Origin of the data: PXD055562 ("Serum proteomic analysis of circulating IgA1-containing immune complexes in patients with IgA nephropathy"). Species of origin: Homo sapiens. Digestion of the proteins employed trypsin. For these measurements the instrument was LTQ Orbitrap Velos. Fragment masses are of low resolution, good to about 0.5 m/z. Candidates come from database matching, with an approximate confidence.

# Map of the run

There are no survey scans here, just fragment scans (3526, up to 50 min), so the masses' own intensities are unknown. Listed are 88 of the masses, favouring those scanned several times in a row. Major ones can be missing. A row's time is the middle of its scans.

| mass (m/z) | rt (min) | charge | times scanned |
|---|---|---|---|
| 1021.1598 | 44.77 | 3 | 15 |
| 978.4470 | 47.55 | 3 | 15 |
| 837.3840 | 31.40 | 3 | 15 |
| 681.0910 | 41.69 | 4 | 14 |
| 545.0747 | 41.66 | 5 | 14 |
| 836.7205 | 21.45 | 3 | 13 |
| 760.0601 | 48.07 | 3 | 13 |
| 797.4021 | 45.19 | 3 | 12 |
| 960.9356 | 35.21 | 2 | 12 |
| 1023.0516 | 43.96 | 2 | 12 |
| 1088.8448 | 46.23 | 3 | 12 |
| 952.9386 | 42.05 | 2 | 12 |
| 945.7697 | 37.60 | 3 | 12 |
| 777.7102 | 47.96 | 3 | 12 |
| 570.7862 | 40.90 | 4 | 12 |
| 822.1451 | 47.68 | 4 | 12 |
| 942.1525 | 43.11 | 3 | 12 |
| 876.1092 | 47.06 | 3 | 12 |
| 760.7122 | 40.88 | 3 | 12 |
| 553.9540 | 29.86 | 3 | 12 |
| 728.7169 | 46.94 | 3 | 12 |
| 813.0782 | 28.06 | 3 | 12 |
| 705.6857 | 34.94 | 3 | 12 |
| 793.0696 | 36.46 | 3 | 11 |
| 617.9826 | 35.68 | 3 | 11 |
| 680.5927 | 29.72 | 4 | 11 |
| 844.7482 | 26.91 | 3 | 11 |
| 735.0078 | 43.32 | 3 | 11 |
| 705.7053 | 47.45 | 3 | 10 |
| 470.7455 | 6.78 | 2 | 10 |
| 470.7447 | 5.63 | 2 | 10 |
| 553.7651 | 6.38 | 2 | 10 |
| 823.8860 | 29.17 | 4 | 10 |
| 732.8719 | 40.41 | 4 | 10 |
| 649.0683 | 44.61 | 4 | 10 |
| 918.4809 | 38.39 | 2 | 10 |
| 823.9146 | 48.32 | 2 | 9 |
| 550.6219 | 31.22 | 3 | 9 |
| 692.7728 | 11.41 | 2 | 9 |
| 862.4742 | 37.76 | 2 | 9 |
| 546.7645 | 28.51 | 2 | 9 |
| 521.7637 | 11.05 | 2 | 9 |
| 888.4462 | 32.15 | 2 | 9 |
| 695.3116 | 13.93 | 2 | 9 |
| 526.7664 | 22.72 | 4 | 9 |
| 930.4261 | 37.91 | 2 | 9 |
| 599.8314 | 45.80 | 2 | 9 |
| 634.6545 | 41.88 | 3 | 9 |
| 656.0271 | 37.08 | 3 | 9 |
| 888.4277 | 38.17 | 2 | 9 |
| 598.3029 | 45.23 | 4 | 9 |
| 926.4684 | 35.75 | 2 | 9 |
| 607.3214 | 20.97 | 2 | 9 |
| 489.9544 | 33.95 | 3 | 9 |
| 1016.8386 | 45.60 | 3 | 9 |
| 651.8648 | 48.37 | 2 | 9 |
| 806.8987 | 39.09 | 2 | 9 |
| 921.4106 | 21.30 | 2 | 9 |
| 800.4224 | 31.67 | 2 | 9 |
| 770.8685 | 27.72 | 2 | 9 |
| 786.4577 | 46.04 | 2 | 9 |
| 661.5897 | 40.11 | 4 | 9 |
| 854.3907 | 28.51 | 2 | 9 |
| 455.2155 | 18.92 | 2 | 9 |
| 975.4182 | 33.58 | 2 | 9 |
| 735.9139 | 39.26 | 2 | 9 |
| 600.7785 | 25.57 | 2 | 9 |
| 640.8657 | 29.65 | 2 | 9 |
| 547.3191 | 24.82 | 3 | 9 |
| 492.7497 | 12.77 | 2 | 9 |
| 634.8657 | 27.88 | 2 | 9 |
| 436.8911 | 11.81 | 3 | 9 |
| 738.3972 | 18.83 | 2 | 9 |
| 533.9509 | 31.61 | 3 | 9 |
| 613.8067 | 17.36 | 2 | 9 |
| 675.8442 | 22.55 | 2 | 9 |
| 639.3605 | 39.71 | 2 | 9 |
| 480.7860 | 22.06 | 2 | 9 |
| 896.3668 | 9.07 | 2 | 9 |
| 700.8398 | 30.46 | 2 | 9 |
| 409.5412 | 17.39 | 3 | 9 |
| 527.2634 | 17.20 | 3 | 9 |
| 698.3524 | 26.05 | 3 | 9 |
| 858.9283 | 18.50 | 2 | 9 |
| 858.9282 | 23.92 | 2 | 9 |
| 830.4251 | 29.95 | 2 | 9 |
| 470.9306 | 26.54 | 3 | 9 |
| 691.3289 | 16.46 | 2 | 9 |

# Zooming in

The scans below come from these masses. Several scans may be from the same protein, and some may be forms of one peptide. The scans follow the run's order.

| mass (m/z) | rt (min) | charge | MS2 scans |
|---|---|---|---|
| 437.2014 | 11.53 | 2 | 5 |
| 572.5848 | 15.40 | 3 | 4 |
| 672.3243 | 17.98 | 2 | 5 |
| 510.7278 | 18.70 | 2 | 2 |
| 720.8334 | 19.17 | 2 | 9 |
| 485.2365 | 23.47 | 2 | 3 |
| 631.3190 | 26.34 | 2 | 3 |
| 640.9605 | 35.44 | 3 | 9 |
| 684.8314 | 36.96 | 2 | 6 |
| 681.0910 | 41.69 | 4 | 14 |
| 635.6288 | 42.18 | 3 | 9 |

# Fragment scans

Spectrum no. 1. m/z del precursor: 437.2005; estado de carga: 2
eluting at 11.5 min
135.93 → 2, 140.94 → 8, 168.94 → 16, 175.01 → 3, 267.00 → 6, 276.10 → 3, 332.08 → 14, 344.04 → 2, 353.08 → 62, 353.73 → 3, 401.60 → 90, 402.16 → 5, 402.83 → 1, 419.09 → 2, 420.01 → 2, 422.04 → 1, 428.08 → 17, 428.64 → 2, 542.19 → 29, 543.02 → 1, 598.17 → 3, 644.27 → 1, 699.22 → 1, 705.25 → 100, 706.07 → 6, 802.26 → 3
Ions assigned: 175.01 [y1]; 276.10 [y2]; 542.19 [y4]; 705.25 [y5]; 353.08 [y5^2]; 802.26 [y6]; 401.60 [y6^2]; 168.94 [b2]; 332.08 [b3]; 598.17 [b5]; 699.22 [b6]; 140.94 [a2]; 428.08 [precursor-18^2]; 135.93 [Y immonium]; 543.02 [y4 13C]; 706.07 [y5 13C]
Likeliest peptide: APYCYTR
P(correct): 99%
Next best: -

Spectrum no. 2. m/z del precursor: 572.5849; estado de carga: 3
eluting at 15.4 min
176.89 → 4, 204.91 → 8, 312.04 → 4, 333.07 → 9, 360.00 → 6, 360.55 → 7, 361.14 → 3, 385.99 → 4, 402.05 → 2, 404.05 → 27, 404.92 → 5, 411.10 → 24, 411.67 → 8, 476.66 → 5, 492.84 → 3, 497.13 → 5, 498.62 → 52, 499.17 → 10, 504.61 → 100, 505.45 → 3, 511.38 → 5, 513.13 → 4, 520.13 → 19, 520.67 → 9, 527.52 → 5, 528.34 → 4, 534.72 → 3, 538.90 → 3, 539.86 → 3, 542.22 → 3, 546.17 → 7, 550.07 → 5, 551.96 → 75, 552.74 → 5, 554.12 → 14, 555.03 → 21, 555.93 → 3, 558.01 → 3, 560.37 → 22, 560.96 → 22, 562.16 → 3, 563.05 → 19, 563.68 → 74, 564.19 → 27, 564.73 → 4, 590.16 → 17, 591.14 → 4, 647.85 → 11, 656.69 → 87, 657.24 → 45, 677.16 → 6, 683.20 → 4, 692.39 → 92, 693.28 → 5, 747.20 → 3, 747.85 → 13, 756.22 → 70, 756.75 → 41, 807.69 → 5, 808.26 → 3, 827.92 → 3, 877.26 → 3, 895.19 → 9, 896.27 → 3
Ions assigned: 411.10 [y7^2]; 476.66 [y8^2]; 520.13 [y9^2]; 563.68 [y10^2]; 656.69 [y11^2]; 692.39 [y12^2]; 756.22 [y13^2]; 504.61 [y13^3]; 204.91 [b2]; 333.07 [b3]; 404.05 [b4]; 590.16 [b5]; 677.16 [b6]; 895.19 [b8]; 498.62 [b9^2]; 647.85 [y11-18^2]; 877.26 [b8-18]; 404.92 [b4 13C]; 591.14 [b5 13C]; 896.27 [b8 13C]
Likeliest peptide: TCQAWSSMTPHSHSR
P(correct): 99%
Next best: -

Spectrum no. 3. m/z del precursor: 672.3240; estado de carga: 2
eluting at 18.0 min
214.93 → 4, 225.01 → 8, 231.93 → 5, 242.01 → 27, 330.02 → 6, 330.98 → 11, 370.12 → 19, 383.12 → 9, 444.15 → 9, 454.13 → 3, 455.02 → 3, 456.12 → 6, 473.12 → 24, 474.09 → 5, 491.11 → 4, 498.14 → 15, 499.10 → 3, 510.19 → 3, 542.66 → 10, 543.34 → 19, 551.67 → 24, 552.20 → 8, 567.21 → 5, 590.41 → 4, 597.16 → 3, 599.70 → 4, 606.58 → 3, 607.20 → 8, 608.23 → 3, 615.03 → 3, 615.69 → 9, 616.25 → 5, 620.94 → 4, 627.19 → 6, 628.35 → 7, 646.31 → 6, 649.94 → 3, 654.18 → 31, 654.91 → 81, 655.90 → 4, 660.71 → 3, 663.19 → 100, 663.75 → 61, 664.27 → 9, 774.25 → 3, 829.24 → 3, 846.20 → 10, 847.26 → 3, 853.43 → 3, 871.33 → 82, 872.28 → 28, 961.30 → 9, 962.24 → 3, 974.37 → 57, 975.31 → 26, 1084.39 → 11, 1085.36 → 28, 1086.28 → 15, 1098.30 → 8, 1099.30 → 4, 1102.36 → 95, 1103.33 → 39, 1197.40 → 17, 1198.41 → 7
Ions assigned: 383.12 [y3]; 498.14 [y4]; 627.19 [y5]; 774.25 [y6]; 871.33 [y7]; 974.37 [y8]; 1102.36 [y9]; 551.67 [y9^2]; 615.69 [y10^2]; 242.01 [b2]; 370.12 [b3]; 473.12 [b4]; 846.20 [b7]; 961.30 [b8]; 1098.30 [b9]; 1197.40 [b10]; 853.43 [y7-18]; 1084.39 [y9-18]; 1085.36 [y9-17]; 542.66 [y9-18^2]; 225.01 [b2-17]; 456.12 [b4-17]; 829.24 [b7-17]; 663.19 [precursor-18^2]; 474.09 [b4 13C]; 499.10 [y4 13C]; 847.26 [b7 13C]; 872.28 [y7 13C]; 962.24 [b8 13C]; 975.31 [y8 13C]; 1086.28 [y9-17 13C]; 1099.30 [b9 13C]; 1103.33 [y9 13C]; 1198.41 [b10 13C]
Likeliest peptide: LQQCPFEDHVK
P(correct): 99%
Next best: -

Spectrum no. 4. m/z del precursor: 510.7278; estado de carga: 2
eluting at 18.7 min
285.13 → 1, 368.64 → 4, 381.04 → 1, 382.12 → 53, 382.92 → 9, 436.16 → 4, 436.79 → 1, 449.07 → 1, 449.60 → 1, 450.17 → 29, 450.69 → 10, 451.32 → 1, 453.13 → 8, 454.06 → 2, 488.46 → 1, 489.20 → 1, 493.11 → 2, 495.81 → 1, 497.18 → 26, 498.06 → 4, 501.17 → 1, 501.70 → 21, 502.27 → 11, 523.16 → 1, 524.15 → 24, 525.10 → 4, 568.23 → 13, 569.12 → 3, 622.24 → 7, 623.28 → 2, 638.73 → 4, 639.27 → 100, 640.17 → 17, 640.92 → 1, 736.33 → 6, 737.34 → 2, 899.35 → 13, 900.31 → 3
Ions assigned: 382.12 [y3]; 453.13 [y4]; 524.15 [y5]; 497.18 [b5]; 568.23 [b6]; 639.27 [b7]; 736.33 [b8]; 899.35 [b9]; 436.16 [y4-17]; 622.24 [b7-17]; 501.70 [precursor-18^2]; 382.92 [y3 13C]; 454.06 [y4 13C]; 498.06 [b5 13C]; 525.10 [y5 13C]; 569.12 [b6 13C]; 640.17 [b7 13C]; 737.34 [b8 13C]; 900.31 [b9 13C]
Likeliest peptide: NPDAVAAPYC
P(correct): 99%
Next best: -

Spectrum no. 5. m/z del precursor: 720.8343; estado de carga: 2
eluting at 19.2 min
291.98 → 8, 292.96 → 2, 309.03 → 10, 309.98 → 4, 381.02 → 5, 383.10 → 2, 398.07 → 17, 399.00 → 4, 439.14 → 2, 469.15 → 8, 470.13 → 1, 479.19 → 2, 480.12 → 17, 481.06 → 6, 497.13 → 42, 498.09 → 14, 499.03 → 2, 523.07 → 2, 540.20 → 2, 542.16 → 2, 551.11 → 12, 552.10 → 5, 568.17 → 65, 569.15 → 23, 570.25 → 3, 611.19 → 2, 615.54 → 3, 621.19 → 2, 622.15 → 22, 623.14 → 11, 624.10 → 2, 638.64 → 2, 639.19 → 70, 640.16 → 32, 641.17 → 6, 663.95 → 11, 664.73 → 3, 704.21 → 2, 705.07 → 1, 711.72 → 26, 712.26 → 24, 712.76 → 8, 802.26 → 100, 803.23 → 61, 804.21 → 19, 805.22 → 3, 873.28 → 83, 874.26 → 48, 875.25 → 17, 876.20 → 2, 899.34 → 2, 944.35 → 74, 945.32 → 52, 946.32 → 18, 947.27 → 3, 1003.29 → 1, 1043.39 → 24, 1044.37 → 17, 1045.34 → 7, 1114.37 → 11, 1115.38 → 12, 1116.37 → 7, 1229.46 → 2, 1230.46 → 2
Against scan 4, the neutral mass is about 420.21 Da heavier. The peaks in common include that scan's b5, b6, b7 and b9. Shifted by that mass: scan 4's y3 to 802.26 (y6 here), y4 to 873.28 (y7 here), y5 to 944.35 (y8 here).
Ions assigned: 439.14 [y3]; 542.16 [y4]; 802.26 [y6]; 873.28 [y7]; 944.35 [y8]; 1043.39 [y9]; 1114.37 [y10]; 1229.46 [y11]; 663.95 [y12^2]; 398.07 [b4]; 497.13 [b5]; 568.17 [b6]; 639.19 [b7]; 899.34 [b9]; 309.03 [b3-18]; 381.02 [b4-17]; 479.19 [b5-18]; 480.12 [b5-17]; 551.11 [b6-17]; 621.19 [b7-18]; 622.15 [b7-17]; 469.15 [a5]; 540.20 [a6]; 711.72 [precursor-18^2]; 399.00 [b4 13C]; 481.06 [b5-17 13C]; 498.09 [b5 13C]; 552.10 [b6-17 13C]; 569.15 [b6 13C]; 623.14 [b7-17 13C]; 640.16 [b7 13C]; 803.23 [y6 13C]; 874.26 [y7 13C]; 945.32 [y8 13C]; 1044.37 [y9 13C]
Likeliest peptide: NPDAVAAPYCYTR
P(correct): 99%
Next best: -

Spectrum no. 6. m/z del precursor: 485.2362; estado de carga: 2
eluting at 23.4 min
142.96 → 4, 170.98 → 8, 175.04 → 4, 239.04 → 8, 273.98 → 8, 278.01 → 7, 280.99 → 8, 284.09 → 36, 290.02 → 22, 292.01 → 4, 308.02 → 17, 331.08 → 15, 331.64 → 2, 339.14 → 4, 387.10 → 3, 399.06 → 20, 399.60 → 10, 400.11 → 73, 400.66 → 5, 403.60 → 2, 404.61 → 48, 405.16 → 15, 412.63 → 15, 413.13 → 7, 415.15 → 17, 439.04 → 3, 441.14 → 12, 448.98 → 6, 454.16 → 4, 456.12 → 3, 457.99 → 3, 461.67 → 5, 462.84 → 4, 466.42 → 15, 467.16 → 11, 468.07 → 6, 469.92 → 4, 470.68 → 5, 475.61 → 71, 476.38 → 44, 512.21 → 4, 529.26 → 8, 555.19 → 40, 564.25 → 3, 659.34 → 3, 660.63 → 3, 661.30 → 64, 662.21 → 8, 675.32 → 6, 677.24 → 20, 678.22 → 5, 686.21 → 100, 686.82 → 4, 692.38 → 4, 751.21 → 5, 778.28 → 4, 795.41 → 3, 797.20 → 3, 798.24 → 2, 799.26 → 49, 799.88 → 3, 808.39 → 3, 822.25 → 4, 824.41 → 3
Ions assigned: 175.04 [y1]; 441.14 [y3]; 555.19 [y4]; 686.21 [y5]; 799.26 [y6]; 400.11 [y6^2]; 170.98 [b2]; 284.09 [b3]; 415.15 [b4]; 529.26 [b5]; 692.38 [b6]; 795.41 [b7]; 512.21 [b5-17]; 675.32 [b6-17]; 778.28 [b7-17]
Likeliest peptide: GLIMNYCR
P(correct): 99%
Next best: -

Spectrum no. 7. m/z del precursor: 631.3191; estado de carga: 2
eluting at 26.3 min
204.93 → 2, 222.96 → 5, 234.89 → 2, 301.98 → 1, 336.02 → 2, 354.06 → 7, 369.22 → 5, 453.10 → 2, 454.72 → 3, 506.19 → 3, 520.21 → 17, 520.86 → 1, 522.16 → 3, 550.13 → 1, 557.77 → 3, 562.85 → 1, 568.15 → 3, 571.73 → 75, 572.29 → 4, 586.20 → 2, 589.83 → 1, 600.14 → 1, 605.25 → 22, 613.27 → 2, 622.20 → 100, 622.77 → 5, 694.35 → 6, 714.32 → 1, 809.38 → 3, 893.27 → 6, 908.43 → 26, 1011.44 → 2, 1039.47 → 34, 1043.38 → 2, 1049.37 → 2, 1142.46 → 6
Ions assigned: 222.96 [y2]; 354.06 [y3]; 453.10 [y4]; 568.15 [y5]; 893.27 [y8]; 369.22 [b3]; 694.35 [b6]; 809.38 [b7]; 908.43 [b8]; 454.72 [b8^2]; 1039.47 [b9]; 520.21 [b9^2]; 1142.46 [b10]; 571.73 [b10^2]; 550.13 [y5-18]; 622.20 [precursor-18^2]
Likeliest peptide: LVRPEVDVMCT
P(correct): 99%
Next best: -

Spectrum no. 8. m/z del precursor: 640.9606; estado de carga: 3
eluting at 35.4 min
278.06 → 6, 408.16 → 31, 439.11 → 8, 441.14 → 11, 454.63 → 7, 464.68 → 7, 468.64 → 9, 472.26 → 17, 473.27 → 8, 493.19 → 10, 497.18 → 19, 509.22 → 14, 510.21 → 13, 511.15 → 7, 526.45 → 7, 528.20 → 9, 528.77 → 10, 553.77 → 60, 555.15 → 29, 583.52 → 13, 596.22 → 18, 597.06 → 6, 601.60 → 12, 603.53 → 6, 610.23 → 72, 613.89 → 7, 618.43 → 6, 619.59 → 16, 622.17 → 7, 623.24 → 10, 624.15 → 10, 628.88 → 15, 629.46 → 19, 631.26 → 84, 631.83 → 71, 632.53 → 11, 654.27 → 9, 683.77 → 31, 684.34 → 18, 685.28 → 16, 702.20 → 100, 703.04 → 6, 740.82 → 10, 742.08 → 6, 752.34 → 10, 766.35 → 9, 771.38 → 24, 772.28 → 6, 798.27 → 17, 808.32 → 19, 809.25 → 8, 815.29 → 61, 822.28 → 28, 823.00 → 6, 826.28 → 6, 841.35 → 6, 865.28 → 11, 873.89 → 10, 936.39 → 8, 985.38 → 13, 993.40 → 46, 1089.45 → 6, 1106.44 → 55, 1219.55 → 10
Ions assigned: 278.06 [y2]; 441.14 [y3]; 555.15 [y4]; 702.20 [y5]; 815.29 [y6]; 408.16 [y6^2]; 464.68 [y7^2]; 985.38 [y8]; 493.19 [y8^2]; 528.77 [y9^2]; 654.27 [b5]; 865.28 [b7]; 936.39 [b8]; 468.64 [b8^2]; 993.40 [b9]; 497.18 [b9^2]; 1106.44 [b10]; 553.77 [b10^2]; 1219.55 [b11]; 610.23 [b11^2]; 683.77 [b12^2]; 740.82 [b13^2]; 822.28 [b14^2]; 873.89 [b15^2]; 798.27 [y6-17]; 1089.45 [b10-17]; 703.04 [y5 13C]
Likeliest peptide: TPEYYPNAGLIM[+15.9949]NYCR
P(correct): 99%
Next best: -

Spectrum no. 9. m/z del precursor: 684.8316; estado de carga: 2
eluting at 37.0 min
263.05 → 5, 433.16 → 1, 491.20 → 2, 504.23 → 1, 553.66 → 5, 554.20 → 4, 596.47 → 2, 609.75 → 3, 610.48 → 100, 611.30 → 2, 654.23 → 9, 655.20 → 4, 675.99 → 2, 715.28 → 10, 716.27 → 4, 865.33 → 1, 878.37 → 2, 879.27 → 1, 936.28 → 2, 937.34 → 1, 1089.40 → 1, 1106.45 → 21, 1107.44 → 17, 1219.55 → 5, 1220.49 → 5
Relative to scan 8, this peptide measures about 552.21 Da lighter. The peaks in common include scan 8's b5, b7, b8, b10 and b11. Shifted by that mass: scan 8's y6 to 263.05 (y2 here), y8 to 433.16 (y4 here).
Ions assigned: 263.05 [y2]; 433.16 [y4]; 504.23 [y5]; 715.28 [y7]; 491.20 [b4]; 654.23 [b5]; 865.33 [b7]; 936.28 [b8]; 1106.45 [b10]; 1219.55 [b11]; 1089.40 [b10-17]; 675.99 [precursor-18^2]; 655.20 [b5 13C]; 716.27 [y7 13C]; 1107.44 [b10 13C]
Likeliest peptide: TPEYYPNAGLIM
P(correct): 99%
Next best: -

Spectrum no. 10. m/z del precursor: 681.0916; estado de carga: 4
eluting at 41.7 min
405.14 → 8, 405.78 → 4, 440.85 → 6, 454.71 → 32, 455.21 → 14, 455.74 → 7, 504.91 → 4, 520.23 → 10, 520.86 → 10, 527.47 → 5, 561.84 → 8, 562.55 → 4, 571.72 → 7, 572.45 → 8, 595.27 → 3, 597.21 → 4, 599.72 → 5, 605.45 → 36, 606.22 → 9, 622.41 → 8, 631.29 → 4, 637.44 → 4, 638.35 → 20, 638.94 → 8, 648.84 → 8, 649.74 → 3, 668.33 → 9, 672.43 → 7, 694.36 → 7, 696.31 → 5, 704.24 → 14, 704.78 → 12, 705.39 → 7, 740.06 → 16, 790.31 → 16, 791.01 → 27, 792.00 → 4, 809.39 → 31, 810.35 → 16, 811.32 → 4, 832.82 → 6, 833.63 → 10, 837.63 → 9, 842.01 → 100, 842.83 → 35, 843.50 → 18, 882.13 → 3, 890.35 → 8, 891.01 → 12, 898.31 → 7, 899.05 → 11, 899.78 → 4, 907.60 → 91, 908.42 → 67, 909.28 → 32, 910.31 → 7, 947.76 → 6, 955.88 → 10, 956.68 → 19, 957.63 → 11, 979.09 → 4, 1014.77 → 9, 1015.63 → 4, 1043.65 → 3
Against scan 7, this peptide measures about 1459.71 Da heavier. The peaks in common include that scan's b6, b7, b8^2 and b9^2.
Ions assigned: 704.78 [y11^2]; 740.06 [y12^2]; 790.31 [y13^2]; 842.01 [y14^2]; 907.60 [y15^2]; 605.45 [y15^3]; 638.35 [y16^3]; 1014.77 [y17^2]; 595.27 [b5]; 694.36 [b6]; 809.39 [b7]; 454.71 [b8^2]; 520.23 [b9^2]; 979.09 [b17^2]; 1043.65 [b18^2]; 810.35 [b7 13C]
Likeliest peptide: LVRPEVDVMCTAFHDNEETFLKK
P(correct): 99%
Next best: -

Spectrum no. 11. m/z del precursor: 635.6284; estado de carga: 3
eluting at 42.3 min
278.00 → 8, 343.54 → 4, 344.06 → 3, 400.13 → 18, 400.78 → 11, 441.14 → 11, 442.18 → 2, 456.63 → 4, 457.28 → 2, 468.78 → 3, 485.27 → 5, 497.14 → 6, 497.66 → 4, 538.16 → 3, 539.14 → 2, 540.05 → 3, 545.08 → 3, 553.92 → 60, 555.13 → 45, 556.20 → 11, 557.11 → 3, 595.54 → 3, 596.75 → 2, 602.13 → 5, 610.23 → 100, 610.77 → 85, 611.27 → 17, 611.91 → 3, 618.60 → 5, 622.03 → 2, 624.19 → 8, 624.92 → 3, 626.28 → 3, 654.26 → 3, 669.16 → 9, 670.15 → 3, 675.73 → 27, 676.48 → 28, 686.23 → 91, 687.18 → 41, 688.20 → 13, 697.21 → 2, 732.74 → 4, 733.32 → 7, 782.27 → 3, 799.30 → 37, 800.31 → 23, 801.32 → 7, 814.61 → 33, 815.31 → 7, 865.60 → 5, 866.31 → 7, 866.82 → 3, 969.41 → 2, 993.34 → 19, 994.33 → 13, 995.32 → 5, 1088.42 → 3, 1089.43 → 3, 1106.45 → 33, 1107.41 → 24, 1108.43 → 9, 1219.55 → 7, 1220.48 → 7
Relative to scan 8, this peptide measures about 16.00 Da lighter. Recurring here: that scan's b9^2, b10, b10^2, b11, b11^2, y2, y3 and y4. Shifted by that mass, divided by the ion's charge: scan 8's b12^2 to 675.73, b13^2 to 732.74, b14^2 to 814.61, y5 to 686.23, y6 to 799.30.
Ions assigned: 278.00 [y2]; 441.14 [y3]; 555.13 [y4]; 686.23 [y5]; 343.54 [y5^2]; 799.30 [y6]; 400.13 [y6^2]; 456.63 [y7^2]; 969.41 [y8]; 485.27 [y8^2]; 654.26 [b5]; 468.78 [b8^2]; 993.34 [b9]; 497.14 [b9^2]; 1106.45 [b10]; 553.92 [b10^2]; 1219.55 [b11]; 610.23 [b11^2]; 675.73 [b12^2]; 732.74 [b13^2]; 814.61 [b14^2]; 538.16 [y4-17]; 669.16 [y5-17]; 782.27 [y6-17]; 1088.42 [b10-18]; 1089.43 [b10-17]; 442.18 [y3 13C]; 556.20 [y4 13C]; 670.15 [y5-17 13C]; 687.18 [y5 13C]; 800.31 [y6 13C]; 994.33 [b9 13C]; 1107.41 [b10 13C]; 1220.48 [b11 13C]
Likeliest peptide: TPEYYPNAGLIMNYCR
P(correct): 99%
Next best: -

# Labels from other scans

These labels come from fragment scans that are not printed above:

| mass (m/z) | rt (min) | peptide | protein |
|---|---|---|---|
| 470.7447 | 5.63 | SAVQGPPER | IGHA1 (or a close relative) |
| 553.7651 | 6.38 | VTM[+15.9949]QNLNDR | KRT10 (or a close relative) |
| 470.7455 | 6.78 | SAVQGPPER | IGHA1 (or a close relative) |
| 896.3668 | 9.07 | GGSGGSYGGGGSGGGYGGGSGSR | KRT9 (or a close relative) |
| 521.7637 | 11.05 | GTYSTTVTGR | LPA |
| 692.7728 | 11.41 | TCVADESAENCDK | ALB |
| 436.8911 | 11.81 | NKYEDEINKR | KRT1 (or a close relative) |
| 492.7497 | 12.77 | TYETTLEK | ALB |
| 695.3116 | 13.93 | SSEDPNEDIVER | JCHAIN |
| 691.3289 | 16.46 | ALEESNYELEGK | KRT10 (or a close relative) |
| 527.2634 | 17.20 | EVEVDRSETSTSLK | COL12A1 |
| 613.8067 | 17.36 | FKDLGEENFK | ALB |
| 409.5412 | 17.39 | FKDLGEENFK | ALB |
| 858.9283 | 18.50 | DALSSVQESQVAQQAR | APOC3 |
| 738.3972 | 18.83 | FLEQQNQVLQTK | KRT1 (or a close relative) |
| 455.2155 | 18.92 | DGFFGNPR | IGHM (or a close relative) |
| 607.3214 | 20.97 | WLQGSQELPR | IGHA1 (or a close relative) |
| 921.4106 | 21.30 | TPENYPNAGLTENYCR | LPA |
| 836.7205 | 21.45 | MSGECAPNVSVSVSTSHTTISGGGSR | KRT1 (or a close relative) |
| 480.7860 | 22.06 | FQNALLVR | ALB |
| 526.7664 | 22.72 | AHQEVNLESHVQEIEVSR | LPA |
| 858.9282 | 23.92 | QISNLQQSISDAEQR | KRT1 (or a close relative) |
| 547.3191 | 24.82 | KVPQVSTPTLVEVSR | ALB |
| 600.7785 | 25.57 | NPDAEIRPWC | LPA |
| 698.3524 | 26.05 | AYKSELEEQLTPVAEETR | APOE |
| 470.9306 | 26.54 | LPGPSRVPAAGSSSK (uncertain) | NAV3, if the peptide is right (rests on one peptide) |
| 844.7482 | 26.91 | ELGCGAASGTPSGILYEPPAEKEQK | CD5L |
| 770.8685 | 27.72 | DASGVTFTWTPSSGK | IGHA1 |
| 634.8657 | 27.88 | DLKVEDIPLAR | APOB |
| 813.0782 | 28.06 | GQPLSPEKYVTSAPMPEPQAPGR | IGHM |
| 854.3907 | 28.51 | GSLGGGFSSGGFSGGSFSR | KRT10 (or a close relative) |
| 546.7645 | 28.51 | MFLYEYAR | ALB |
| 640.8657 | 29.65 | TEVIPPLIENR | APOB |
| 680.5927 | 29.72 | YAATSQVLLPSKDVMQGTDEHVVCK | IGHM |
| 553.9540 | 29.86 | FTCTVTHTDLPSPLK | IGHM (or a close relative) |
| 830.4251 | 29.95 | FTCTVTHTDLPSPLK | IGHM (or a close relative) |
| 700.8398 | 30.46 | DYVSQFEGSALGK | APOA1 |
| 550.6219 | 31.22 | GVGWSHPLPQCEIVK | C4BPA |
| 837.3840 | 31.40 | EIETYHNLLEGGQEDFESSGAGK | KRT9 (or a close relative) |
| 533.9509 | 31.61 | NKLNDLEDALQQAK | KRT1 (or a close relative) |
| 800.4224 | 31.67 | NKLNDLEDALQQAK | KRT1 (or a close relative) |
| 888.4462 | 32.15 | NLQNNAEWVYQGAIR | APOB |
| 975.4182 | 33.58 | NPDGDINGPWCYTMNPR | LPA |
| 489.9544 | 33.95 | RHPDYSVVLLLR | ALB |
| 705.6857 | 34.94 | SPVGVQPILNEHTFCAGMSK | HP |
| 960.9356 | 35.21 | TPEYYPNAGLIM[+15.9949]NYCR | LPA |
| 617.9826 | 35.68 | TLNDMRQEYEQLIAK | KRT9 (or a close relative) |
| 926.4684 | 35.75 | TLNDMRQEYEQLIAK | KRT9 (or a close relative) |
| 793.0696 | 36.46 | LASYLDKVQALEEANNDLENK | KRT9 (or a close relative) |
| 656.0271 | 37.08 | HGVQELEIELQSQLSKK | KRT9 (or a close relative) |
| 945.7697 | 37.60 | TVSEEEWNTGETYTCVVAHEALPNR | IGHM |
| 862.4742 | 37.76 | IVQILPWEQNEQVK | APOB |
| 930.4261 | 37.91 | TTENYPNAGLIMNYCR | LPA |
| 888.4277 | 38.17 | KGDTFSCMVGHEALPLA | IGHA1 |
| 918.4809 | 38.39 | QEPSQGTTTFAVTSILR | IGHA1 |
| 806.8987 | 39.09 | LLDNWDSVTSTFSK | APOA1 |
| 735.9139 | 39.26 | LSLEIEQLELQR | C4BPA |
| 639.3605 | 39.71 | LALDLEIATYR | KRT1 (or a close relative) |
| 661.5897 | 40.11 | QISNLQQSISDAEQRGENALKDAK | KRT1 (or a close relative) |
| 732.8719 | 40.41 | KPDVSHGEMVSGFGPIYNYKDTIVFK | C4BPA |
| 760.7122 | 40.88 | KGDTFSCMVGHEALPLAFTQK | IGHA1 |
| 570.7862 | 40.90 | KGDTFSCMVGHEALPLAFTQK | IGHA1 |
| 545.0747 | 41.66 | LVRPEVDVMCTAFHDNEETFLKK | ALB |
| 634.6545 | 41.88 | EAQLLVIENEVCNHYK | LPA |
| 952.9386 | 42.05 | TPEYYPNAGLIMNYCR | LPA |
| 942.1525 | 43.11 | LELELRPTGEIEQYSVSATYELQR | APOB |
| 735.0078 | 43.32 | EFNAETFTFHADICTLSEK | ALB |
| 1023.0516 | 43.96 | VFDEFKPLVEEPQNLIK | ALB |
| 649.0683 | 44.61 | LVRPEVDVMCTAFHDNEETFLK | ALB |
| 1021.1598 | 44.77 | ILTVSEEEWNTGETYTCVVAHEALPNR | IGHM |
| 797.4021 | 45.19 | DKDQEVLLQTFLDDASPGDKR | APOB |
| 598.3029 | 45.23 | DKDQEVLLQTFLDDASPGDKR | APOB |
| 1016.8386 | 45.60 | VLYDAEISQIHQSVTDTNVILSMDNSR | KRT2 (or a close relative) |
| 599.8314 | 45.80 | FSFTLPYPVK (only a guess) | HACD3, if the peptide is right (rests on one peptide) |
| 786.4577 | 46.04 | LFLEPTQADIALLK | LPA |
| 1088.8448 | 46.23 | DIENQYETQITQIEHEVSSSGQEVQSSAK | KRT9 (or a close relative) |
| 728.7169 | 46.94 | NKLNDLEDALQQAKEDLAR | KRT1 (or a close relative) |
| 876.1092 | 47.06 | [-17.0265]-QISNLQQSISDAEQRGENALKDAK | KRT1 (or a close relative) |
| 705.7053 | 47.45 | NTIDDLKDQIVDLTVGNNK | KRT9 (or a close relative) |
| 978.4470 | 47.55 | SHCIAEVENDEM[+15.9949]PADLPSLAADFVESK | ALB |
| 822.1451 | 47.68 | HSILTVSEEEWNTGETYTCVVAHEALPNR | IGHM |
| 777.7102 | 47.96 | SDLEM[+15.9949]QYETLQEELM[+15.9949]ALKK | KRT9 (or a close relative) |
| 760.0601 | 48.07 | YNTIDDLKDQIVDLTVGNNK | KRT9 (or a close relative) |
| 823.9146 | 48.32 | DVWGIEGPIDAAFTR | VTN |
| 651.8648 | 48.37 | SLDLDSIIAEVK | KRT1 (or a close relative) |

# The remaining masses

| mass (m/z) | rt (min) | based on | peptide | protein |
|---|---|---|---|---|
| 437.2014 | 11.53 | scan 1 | APYCYTR | LPA |
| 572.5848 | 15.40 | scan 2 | TCQAWSSMTPHSHSR | LPA |
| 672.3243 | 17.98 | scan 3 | LQQCPFEDHVK | ALB |
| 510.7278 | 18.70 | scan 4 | NPDAVAAPYC | LPA |
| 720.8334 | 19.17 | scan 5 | NPDAVAAPYCYTR | LPA |
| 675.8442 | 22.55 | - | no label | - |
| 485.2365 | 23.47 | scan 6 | GLIMNYCR | LPA |
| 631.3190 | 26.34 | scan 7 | LVRPEVDVMCT | ALB |
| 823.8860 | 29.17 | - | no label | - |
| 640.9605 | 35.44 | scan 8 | TPEYYPNAGLIM[+15.9949]NYCR | LPA |
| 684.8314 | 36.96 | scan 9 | TPEYYPNAGLIM | LPA |
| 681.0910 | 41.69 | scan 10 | LVRPEVDVMCTAFHDNEETFLKK | ALB |
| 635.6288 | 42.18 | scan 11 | TPEYYPNAGLIMNYCR | LPA |

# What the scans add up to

- Scans 1, 2, 4, 5, 6, 8, 9 and 11: 7 peptides of Apolipoprotein(a) (LPA, P08519). These scans cover residues 71-91 and 162-192 of its 2040 residues.
- Scans 3, 7 and 10: 3 peptides of Albumin (ALB, P02768). These scans cover residues 55-65 and 139-161 of its 609 residues.